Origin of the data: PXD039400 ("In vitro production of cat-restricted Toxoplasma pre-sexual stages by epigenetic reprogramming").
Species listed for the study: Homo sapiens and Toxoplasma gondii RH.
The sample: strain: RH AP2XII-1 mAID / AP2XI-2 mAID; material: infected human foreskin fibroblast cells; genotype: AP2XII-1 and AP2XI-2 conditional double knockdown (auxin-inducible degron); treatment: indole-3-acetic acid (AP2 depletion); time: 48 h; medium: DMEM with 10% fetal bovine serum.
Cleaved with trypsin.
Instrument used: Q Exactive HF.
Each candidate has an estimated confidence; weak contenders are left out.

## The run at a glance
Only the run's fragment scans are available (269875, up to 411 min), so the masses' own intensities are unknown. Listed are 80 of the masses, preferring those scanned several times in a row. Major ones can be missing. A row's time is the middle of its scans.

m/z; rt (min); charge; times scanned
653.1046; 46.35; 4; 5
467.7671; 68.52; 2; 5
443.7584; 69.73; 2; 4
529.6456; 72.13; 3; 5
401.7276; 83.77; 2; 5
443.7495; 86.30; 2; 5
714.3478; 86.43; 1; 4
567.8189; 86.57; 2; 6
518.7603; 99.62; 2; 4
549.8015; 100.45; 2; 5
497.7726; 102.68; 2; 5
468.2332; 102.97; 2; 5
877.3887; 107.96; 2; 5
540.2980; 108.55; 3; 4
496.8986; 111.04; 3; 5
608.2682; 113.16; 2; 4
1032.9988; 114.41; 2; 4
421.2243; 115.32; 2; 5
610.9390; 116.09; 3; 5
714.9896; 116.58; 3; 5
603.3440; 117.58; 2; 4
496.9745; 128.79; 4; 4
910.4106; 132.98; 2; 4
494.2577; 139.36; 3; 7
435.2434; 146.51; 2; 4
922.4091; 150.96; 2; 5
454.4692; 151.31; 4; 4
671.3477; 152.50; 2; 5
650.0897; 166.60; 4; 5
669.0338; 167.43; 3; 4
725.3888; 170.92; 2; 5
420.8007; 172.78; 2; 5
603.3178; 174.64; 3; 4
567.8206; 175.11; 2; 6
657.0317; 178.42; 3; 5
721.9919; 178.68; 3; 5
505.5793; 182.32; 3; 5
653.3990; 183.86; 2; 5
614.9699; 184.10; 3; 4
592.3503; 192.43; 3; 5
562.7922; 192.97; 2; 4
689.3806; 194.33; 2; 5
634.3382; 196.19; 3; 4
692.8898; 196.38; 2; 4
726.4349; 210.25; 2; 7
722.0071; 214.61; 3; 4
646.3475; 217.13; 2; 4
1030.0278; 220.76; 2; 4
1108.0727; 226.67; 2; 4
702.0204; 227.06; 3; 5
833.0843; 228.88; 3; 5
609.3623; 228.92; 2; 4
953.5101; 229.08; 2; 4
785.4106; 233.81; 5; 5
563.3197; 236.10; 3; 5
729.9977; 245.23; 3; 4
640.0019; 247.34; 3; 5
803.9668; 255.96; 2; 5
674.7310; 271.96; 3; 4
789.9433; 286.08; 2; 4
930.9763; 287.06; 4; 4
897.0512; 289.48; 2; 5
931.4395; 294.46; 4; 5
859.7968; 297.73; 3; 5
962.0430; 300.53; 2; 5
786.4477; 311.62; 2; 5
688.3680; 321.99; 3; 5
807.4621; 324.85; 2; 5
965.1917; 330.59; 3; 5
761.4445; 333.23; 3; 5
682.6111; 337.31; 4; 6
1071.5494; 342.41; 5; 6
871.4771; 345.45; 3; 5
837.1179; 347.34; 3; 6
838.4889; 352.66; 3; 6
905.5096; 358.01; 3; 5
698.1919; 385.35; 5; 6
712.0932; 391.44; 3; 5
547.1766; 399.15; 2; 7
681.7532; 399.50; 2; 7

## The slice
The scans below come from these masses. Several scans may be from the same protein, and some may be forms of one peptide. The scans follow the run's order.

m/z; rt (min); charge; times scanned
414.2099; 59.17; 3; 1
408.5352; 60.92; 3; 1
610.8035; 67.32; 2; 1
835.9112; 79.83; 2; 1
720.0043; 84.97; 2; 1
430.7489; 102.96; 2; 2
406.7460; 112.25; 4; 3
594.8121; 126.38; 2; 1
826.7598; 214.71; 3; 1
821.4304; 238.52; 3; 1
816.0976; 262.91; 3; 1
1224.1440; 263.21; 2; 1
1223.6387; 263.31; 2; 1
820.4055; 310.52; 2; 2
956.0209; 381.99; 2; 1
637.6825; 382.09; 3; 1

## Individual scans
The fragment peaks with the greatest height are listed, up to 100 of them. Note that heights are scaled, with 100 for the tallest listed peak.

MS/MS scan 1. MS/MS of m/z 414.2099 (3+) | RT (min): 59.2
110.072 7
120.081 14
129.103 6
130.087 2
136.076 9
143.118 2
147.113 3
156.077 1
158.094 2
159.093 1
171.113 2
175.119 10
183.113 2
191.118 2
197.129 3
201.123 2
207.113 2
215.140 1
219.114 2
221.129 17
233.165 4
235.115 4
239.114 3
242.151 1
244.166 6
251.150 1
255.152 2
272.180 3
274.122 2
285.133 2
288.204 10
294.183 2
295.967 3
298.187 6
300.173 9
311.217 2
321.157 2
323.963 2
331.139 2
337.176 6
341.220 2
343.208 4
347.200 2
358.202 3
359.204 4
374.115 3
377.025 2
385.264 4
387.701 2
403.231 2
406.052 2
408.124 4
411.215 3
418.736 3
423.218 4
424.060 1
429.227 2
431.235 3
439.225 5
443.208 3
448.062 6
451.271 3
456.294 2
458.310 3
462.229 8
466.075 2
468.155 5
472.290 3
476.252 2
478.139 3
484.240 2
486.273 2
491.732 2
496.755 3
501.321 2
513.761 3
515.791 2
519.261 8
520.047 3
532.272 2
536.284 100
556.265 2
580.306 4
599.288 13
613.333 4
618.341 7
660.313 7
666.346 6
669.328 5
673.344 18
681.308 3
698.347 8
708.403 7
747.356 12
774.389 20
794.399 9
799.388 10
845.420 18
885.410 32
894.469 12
Likeliest peptide: TFFATHPTYR, secure
From: Dynamin-like protein, putative (BN1205_058930, B9Q341, Toxoplasma gondii)
Annotated peaks:
  110.072 Imm-H
  120.081 Imm-F
  136.076 Imm-Y
  158.094 y1-NH3
  175.119 y1
  191.118 int(FA-CO)
  219.114 int(FA)
  221.129 a2
  239.114 int(TH)
  321.157 y2-NH3
  337.176 y5(2+)
  387.701 y6(2+)
  423.218 y7(2+)
  439.225 y3
  496.755 y8(2+)
  519.261 y4-NH3
  536.284 y4
  673.344 y5
  774.389 y6
  845.420 y7

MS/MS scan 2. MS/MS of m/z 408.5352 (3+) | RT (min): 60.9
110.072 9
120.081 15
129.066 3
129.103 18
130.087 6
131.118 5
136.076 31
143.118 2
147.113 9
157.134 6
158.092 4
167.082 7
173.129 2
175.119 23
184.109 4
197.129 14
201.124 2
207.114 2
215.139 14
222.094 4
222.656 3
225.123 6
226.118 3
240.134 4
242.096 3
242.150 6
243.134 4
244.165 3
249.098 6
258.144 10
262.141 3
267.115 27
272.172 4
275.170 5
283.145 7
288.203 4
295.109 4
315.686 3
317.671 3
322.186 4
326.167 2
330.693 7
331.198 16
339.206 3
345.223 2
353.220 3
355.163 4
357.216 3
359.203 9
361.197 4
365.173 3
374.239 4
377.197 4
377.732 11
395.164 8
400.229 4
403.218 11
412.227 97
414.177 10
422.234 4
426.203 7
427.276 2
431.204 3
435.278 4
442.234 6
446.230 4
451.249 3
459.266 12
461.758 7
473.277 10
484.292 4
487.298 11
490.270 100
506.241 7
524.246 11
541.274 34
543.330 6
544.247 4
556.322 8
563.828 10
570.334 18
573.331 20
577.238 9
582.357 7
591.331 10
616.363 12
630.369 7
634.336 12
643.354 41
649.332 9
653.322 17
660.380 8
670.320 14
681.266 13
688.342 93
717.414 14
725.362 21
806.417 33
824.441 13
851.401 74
Likeliest peptide: LQMYFEHQK, secure
From: Dynamin-like protein, putative (BN1205_058930, B9Q341, Toxoplasma gondii)
Annotated peaks:
  110.072 Imm-H
  120.081 Imm-F
  129.103 y1-H2O
  130.087 y1-NH3
  136.076 Imm-Y
  147.113 y1
  225.123 b2-NH3
  242.150 b2
  258.144 y2-NH3
  275.170 y2
  395.164 int(EHQ)
  412.227 y3
  414.177 int(FEH)
  426.203 y6(2+)
  524.246 y4-NH3
  541.274 y4
  577.238 int(YFEH)
  670.320 y5-H2O
  688.342 y5
  851.401 y6

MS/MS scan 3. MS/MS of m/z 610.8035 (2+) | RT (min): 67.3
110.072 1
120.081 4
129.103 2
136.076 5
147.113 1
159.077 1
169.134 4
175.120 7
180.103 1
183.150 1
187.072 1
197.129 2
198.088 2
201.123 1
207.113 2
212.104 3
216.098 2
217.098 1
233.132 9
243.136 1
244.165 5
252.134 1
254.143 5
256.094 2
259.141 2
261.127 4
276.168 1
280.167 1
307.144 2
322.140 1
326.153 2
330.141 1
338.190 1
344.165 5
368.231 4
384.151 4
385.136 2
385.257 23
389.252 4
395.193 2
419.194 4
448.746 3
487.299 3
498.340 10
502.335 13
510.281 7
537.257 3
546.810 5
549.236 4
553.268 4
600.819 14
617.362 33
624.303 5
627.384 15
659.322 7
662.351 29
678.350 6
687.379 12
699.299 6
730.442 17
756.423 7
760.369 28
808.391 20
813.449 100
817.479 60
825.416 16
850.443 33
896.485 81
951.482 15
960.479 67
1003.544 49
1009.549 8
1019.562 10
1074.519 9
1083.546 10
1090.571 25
Likeliest peptide: M[Oxidation]LM[Oxidation]GEEIPLR, secure
From: Dynamin-like protein, putative (BN1205_058930, B9Q341, Toxoplasma gondii)
Annotated peaks:
  175.120 y1
  197.129 b2-CH4SO
  233.132 a2
  261.127 b2
  344.165 b3-CH4SO
  368.231 y3-NH3
  385.257 y3
  498.340 y4
  627.384 y5
  756.423 y6
  813.449 y7
  896.485 y8-CH4SO
  960.479 y8

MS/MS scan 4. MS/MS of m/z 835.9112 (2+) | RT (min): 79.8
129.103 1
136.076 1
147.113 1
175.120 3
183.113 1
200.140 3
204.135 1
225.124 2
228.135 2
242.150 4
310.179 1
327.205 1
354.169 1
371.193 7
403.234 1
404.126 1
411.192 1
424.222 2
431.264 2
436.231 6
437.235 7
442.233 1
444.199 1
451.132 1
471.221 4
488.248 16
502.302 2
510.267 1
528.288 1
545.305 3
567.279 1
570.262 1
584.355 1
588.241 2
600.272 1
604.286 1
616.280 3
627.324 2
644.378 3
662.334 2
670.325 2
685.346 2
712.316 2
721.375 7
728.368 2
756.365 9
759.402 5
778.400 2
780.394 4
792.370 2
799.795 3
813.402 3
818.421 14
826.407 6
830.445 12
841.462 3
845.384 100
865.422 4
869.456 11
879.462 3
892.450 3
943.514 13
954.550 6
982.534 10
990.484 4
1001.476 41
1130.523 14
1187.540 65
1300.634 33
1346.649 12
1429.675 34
Likeliest peptide: LQELGEGVPMEPSER, secure
From: Dynamin-like protein, putative (BN1205_058930, B9Q341, Toxoplasma gondii)
Annotated peaks:
  175.120 y1
  225.124 b2-NH3
  242.150 b2
  354.169 b3-NH3
  371.193 b3
  471.221 y4-NH3
  488.248 y4
  845.384 y7
  1001.476 y9
  1130.523 y10
  1187.540 y11
  1300.634 y12
  1429.675 y13

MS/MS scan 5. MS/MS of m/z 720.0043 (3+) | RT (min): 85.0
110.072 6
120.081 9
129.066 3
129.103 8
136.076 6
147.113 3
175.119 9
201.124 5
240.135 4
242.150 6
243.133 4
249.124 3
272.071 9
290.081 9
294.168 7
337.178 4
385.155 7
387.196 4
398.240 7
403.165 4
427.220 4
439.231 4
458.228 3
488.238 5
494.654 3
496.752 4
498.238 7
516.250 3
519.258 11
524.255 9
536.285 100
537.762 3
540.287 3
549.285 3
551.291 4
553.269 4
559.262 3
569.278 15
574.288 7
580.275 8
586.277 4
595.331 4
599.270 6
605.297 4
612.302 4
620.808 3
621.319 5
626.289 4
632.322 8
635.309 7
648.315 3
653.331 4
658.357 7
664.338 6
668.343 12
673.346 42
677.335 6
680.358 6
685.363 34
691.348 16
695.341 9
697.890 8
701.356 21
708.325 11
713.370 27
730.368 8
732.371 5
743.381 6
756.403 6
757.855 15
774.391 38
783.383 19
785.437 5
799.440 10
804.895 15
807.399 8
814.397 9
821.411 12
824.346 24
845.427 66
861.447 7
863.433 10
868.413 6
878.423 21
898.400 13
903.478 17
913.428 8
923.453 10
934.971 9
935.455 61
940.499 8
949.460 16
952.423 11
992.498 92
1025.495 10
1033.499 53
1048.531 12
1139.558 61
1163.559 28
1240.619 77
Relative to scan 1, this peptide measures about 917.38 Da heavier. Shared peaks include that scan's y1, y3, y4, y5, y5(2+), y6, y7 and y8(2+).
Likeliest peptide: EC[Carbamidomethyl]LEEEKTFFATHPTYR, secure
From: Dynamin-like protein, putative (BN1205_058930, B9Q341, Toxoplasma gondii)
Annotated peaks:
  110.072 Imm-H
  120.081 Imm-F
  136.076 Imm-Y
  175.119 y1
  243.133 int(LE)
  249.124 int(TF)
  272.071 b2-H2O
  290.081 b2
  337.178 y5(2+)
  385.155 b3-H2O
  403.165 b3
  439.231 y3
  488.238 y8-NH3(2+)
  496.752 y8(2+)
  519.258 y4-NH3
  536.285 y4
  612.302 y10-NH3(2+)
  620.808 y10(2+)
  673.346 y5
  774.391 y6
  804.895 y13-H2O(2+)
  845.427 y7
  878.423 y14(2+)
  934.971 y15(2+)
  992.498 y8
  1139.558 y9
  1240.619 y10

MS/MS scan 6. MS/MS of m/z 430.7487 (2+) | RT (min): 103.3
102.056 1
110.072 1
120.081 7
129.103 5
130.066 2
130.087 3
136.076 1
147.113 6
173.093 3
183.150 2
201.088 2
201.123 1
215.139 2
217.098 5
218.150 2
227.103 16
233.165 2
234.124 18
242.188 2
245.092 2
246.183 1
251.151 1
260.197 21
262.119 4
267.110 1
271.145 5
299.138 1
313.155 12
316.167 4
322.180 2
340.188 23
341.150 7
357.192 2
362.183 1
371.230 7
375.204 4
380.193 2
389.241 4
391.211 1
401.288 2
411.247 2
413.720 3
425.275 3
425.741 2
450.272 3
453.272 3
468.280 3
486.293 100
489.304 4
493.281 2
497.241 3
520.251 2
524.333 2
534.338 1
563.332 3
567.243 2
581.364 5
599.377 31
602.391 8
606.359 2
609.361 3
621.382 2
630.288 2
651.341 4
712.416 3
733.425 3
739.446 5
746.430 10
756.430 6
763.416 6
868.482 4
Likeliest peptide: NFLPEIK, secure
From: Dynamin-like protein, putative (BN1205_058930, B9Q341, Toxoplasma gondii)
Annotated peaks:
  102.056 Imm-E
  120.081 Imm-F
  129.103 y1-H2O
  130.087 y1-NH3
  147.113 y1
  227.103 int(PE)
  234.124 a2
  242.188 y2-H2O
  245.092 b2-NH3
  260.197 y2
  262.119 b2
  322.180 int(LPE-H2O)
  340.188 int(LPE)
  357.192 b3-H2O
  371.230 y3-H2O
  375.204 b3
  389.241 y3
  453.272 int(LPEI)
  468.280 y4-H2O
  486.293 y4
  581.364 y5-H2O
  599.377 y5

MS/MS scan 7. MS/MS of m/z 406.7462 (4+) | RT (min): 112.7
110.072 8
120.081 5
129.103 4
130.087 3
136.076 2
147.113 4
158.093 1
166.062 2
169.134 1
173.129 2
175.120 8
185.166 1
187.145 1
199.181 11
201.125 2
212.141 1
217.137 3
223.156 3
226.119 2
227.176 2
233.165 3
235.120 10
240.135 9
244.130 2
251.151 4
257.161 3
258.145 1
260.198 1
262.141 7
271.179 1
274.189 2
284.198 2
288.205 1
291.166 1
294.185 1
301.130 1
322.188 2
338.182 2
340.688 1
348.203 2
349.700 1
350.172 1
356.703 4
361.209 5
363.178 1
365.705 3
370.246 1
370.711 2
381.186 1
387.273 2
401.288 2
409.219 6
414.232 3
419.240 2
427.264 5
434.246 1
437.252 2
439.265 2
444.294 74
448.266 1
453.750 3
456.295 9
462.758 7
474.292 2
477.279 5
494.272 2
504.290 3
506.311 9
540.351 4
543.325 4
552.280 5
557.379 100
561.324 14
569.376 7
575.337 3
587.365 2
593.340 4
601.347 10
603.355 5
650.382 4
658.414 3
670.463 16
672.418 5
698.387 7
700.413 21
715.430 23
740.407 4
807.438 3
Likeliest peptide: LLPPHLVGVHSLVDK, secure
From: Dynamin-like protein, putative (BN1205_058930, B9Q341, Toxoplasma gondii)
Annotated peaks:
  110.072 Imm-H
  129.103 y1-H2O
  130.087 y1-NH3
  147.113 y1
  199.181 a2
  227.176 b2
  244.130 y2-H2O
  262.141 y2
  340.688 y6-H2O(2+)
  349.700 y6(2+)
  361.209 y3
  434.246 y12(3+)
  474.292 y4
  477.279 y9(2+)
  504.290 y14(3+)
  561.324 y5
  593.340 y11-H2O(2+)
  698.387 y6

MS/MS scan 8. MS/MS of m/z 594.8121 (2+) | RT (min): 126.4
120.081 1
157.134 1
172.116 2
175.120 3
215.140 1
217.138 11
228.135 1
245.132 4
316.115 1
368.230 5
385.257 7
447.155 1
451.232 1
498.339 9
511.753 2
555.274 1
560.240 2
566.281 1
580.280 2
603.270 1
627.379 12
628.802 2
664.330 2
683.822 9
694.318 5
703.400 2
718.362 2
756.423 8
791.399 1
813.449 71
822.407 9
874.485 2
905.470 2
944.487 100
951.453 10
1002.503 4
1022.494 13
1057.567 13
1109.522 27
Compared with scan 3, the neutral mass is about 31.98 Da lighter. Shared peaks include scan 3's y1, y3, y4, y5, y6 and y7.
Likeliest peptide: MLMGEEIPLR, secure
From: Dynamin-like protein, putative (BN1205_058930, B9Q341, Toxoplasma gondii)
Annotated peaks:
  175.120 y1
  217.138 a2
  245.132 b2
  316.115 int(GEE)
  368.230 y3-NH3
  385.257 y3
  447.155 int(MGEE)
  498.339 y4
  627.379 y5
  756.423 y6
  813.449 y7
  944.487 y8
  1057.567 y9

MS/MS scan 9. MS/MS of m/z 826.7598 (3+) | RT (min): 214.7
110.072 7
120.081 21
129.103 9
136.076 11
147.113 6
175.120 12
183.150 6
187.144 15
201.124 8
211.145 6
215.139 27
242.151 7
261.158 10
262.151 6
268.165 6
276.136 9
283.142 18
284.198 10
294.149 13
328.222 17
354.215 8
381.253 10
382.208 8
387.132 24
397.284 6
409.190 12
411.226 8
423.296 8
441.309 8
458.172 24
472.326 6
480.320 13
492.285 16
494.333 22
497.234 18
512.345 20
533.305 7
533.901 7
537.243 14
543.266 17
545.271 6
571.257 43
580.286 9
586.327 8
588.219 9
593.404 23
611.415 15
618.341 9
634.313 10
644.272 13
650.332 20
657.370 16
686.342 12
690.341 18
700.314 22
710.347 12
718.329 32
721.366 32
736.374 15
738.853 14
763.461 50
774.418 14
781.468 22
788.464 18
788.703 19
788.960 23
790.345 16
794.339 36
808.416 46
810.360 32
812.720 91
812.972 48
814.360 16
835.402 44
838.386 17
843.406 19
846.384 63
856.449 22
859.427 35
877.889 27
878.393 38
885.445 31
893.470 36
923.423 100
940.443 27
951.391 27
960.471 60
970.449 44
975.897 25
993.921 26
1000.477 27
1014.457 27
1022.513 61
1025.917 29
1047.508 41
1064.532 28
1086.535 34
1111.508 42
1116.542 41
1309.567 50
Likeliest peptide: TIILAVIPANVDM[Oxidation]STSDALQM[Oxidation]SR, secure
From: Dynamin-like protein, putative (BN1205_058930, B9Q341, Toxoplasma gondii)
Annotated peaks:
  175.120 y1
  187.144 a2
  215.139 b2
  262.151 y2
  328.222 b3
  409.190 y3
  423.296 b4-H2O
  441.309 b4
  494.333 b5-H2O
  512.345 b5
  537.243 y4
  593.404 b6-H2O
  611.415 b6
  650.332 y5
  657.370 y6-CH4SO
  721.366 y6
  859.427 y8-CH4SO
  877.889 y16(2+)
  878.393 y16(2+) 13C
  923.423 y8
  960.471 y9-CH4SO
  1047.508 y10-CH4SO
  1111.508 y10
  1309.567 y12-CH4SO

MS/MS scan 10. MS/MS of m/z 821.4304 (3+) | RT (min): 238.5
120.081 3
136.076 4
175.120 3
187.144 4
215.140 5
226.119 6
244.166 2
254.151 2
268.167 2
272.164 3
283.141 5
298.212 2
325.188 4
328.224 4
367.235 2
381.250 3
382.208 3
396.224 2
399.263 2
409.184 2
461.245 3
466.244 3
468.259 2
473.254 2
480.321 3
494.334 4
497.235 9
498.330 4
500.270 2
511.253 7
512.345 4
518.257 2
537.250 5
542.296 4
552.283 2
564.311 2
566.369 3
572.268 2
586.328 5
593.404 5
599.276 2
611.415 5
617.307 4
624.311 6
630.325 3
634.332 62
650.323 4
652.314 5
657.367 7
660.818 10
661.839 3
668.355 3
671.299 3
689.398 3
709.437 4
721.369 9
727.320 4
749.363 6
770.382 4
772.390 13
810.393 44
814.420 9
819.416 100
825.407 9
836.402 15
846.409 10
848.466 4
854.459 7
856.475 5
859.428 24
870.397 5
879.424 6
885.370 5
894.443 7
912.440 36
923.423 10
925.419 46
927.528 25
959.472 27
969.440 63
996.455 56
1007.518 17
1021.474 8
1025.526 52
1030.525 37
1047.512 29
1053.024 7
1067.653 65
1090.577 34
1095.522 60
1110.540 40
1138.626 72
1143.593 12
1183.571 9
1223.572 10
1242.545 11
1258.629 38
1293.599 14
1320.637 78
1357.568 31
Relative to scan 9, the neutral mass is about 15.99 Da lighter. Shared peaks include scan 9's b5, b6, y1, y3, y4, y5, y6 and y8.
Likeliest peptide: TIILAVIPANVDMSTSDALQM[Oxidation]SR, probable
From: Dynamin-like protein, putative (BN1205_058930, B9Q341, Toxoplasma gondii)
Annotated peaks:
  175.120 y1
  187.144 a2
  215.140 b2
  328.224 b3
  409.184 y3
  494.334 b5-H2O
  512.345 b5
  537.250 y4
  586.328 y5-CH4SO
  593.404 b6-H2O
  611.415 b6
  650.323 y5
  657.367 y6-CH4SO
  721.369 y6
  836.402 y7
  859.428 y8-CH4SO
  923.423 y8
  1047.512 y10-CH4SO
  1242.545 y11
  1357.568 y12
Probably co-isolated: KGNPALEDSLIPQVADWYANTR, 3+, precursor 820.09. Ions: y4 461.245, b5 468.259, y5 624.311, y6 810.393, b8 825.407, b9 912.440, y7 925.419, y8 996.455, b10 1025.526, y9 1095.522, y11 1320.637

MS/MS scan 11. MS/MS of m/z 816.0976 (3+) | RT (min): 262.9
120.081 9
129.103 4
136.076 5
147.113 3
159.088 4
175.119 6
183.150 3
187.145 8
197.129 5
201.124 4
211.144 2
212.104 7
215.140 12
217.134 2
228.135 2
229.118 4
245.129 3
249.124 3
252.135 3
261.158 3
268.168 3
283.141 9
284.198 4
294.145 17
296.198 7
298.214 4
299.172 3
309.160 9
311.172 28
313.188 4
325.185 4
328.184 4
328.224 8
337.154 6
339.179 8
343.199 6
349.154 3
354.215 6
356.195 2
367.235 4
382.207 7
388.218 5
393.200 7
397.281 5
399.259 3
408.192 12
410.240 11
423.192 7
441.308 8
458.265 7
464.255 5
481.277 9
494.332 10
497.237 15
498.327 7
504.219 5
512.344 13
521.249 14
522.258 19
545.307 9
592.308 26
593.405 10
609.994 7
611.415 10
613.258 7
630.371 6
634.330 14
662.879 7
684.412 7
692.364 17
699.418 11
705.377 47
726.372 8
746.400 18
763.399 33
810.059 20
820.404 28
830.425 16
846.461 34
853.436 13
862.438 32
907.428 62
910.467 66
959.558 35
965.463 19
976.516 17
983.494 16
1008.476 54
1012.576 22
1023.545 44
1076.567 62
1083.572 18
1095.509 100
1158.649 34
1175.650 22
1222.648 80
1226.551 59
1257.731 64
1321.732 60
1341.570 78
Against scan 10, the neutral mass is about 16.00 Da lighter. Recurring here: that scan's b2, b3, b5, b6 and y1. Shifted by that mass: that scan's y4 to 521.249, y5 to 634.330, y6 to 705.377, y7 to 820.404, y8 to 907.428.
Likeliest peptide: TIILAVIPANVDMSTSDALQMSR, secure
From: Dynamin-like protein, putative (BN1205_058930, B9Q341, Toxoplasma gondii)
Annotated peaks:
  175.119 y1
  187.145 a2
  197.129 b2-H2O
  215.140 b2
  245.129 y2-NH3
  283.141 int(PAN)
  284.198 int(LAV)
  298.214 int(ILA)
  309.160 y5-NH3(2+)
  313.188 int(ALQ)
  328.224 b3
  382.207 int(PANV)
  397.281 int(ILAV)
  441.308 b4
  494.332 b5-H2O
  497.237 int(PANVD)
  504.219 y4-NH3
  512.344 b5
  521.249 y4
  593.405 b6-H2O
  611.415 b6
  634.330 y5
  705.377 y6
  820.404 y7
  907.428 y8
  1008.476 y9
  1095.509 y10
  1226.551 y11
  1341.570 y12
Probably co-isolated: NPVVAQLFAGIVM[Oxidation]EK, 2+, precursor 816.45. Ions: y1 147.113, b2 212.104, b3 311.172, b4 410.240, y3 423.192, b5 481.277, y4 522.258, y6 692.364, y7 763.399, y8 910.467, y11 1222.648

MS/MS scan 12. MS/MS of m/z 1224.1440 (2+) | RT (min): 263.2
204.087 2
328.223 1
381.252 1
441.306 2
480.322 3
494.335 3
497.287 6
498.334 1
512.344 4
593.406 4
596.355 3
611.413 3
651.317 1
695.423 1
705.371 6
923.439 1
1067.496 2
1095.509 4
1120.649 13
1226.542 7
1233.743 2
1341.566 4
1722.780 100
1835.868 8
Likeliest peptide: TIILAVIPANVDMSTSDALQMSR picked at isotope +1, probable
From: Dynamin-like protein, putative (BN1205_058930, B9Q341, Toxoplasma gondii)
Annotated peaks:
  328.223 b3
  381.252 int(AVIP)
  441.306 b4
  494.335 b5-H2O
  512.344 b5
  593.406 b6-H2O
  611.413 b6
  705.371 y6
  1095.509 y10
  1226.542 y11
  1341.566 y12
  1722.780 y16
  1835.868 y17

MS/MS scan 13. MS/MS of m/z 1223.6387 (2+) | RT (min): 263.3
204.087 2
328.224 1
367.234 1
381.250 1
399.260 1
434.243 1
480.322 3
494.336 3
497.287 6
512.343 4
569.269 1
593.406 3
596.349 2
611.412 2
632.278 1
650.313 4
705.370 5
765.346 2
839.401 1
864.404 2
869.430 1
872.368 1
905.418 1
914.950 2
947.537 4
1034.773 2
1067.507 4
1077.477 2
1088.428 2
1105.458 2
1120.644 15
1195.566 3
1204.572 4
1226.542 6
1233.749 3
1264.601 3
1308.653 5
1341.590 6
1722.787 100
Same neutral mass as scan 11, in a different charge state and at about the same time. Shared peaks include that scan's b3, b5, b6, y6, y11 and y12.
Likeliest peptide: TIILAVIPANVDMSTSDALQMSR, probable
From: Dynamin-like protein, putative (BN1205_058930, B9Q341, Toxoplasma gondii)
Annotated peaks:
  328.224 b3
  381.250 int(AVIP)
  494.336 b5-H2O
  512.343 b5
  593.406 b6-H2O
  611.412 b6
  705.370 y6
  1226.542 y11
  1341.590 y12
  1722.787 y16

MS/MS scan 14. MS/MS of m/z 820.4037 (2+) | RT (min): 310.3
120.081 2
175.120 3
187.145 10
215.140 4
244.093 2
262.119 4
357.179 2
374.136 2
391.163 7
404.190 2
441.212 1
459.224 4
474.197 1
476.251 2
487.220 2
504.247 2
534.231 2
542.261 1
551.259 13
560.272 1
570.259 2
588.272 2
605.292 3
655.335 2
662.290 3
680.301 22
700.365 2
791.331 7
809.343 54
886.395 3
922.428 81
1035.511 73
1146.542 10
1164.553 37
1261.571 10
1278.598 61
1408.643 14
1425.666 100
Likeliest peptide: TIFNELLEEFNDR, secure
From: Dynamin-like protein, putative (BN1205_058930, B9Q341, Toxoplasma gondii)
Annotated peaks:
  120.081 Imm-F
  175.120 y1
  187.145 a2
  215.140 b2
  244.093 int(NE)
  262.119 int(FN)
  357.179 int(NEL)
  391.163 int(FNE)
  404.190 y3
  459.224 b4-NH3
  476.251 b4
  504.247 int(IFNE)
  534.231 y4-NH3
  551.259 y4
  588.272 b5-NH3
  605.292 b5
  662.290 y5-H2O
  680.301 y5
  700.365 b6-H2O
  791.331 y6-H2O
  809.343 y6
  922.428 y7
  1035.511 y8
  1146.542 y9-H2O
  1164.553 y9
  1261.571 y10-NH3
  1278.598 y10
  1408.643 y11-NH3
  1425.666 y11

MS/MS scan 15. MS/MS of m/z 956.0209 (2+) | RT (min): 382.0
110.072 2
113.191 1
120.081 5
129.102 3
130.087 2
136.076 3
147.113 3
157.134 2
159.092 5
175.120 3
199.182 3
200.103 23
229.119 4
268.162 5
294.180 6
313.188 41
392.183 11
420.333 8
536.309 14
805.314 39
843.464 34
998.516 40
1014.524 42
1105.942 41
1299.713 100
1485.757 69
Likeliest peptide: AQLLWTAITDYVEIFK, probable
From: Dynamin-like protein, putative (BN1205_058930, B9Q341, Toxoplasma gondii)
Annotated peaks:
  120.081 Imm-F
  129.102 y1-H2O
  130.087 y1-NH3
  136.076 Imm-Y
  147.113 y1
  159.092 Imm-W
  200.103 b2
  229.119 int(VE)
  294.180 y2
  313.188 b3
  392.183 int(YVE)
  536.309 y4
  1014.524 y8
  1485.757 y12

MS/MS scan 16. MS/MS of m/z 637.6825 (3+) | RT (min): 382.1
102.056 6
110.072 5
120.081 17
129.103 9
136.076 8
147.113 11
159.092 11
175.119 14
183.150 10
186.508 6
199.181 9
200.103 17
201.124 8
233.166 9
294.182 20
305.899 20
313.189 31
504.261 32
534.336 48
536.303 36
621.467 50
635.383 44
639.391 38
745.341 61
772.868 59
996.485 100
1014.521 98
Same neutral mass as scan 15, in a different charge state and at about the same time. Recurring here: that scan's b2, b3, y1, y2, y4 and y8.
Likeliest peptide: AQLLWTAITDYVEIFK, probable
From: Dynamin-like protein, putative (BN1205_058930, B9Q341, Toxoplasma gondii)
Annotated peaks:
  102.056 Imm-E
  120.081 Imm-F
  129.103 y1-H2O
  136.076 Imm-Y
  147.113 y1
  159.092 Imm-W
  200.103 b2
  294.182 y2
  313.189 b3
  536.303 y4
  635.383 y5
  1014.521 y8

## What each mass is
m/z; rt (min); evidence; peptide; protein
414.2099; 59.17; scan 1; TFFATHPTYR; Dynamin-like protein, putative (B9Q341)
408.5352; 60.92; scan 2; LQMYFEHQK; Dynamin-like protein, putative (B9Q341)
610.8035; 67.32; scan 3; M[Oxidation]LM[Oxidation]GEEIPLR; Dynamin-like protein, putative (B9Q341)
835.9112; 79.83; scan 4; LQELGEGVPMEPSER; Dynamin-like protein, putative (B9Q341)
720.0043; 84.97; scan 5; EC[Carbamidomethyl]LEEEKTFFATHPTYR; Dynamin-like protein, putative (B9Q341)
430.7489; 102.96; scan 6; NFLPEIK; Dynamin-like protein, putative (B9Q341)
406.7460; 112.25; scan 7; LLPPHLVGVHSLVDK; Dynamin-like protein, putative (B9Q341)
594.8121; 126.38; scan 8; MLMGEEIPLR; Dynamin-like protein, putative (B9Q341)
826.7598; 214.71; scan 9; TIILAVIPANVDM[Oxidation]STSDALQM[Oxidation]SR; Dynamin-like protein, putative (B9Q341)
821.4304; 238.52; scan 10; TIILAVIPANVDMSTSDALQM[Oxidation]SR; Dynamin-like protein, putative (B9Q341)
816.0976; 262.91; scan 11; TIILAVIPANVDMSTSDALQMSR; Dynamin-like protein, putative (B9Q341)
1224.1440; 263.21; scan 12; TIILAVIPANVDMSTSDALQMSR picked at isotope +1; Dynamin-like protein, putative (B9Q341)
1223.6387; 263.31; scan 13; TIILAVIPANVDMSTSDALQMSR; Dynamin-like protein, putative (B9Q341)
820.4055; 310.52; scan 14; TIFNELLEEFNDR; Dynamin-like protein, putative (B9Q341)
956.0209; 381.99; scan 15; AQLLWTAITDYVEIFK; Dynamin-like protein, putative (B9Q341)
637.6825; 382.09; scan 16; AQLLWTAITDYVEIFK; Dynamin-like protein, putative (B9Q341)

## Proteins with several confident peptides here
- Scans 1, 2, 3, 4, 5, 6, 7, 8, 9, 10, 11, 12, 13, 14, 15 and 16: 10 peptides of Dynamin-like protein, putative (BN1205_058930, B9Q341, Toxoplasma gondii). These scans cover residues 207-229, 257-266, 288-319, 330-336, 350-380, 391-399 and 409-421 of its 860 residues.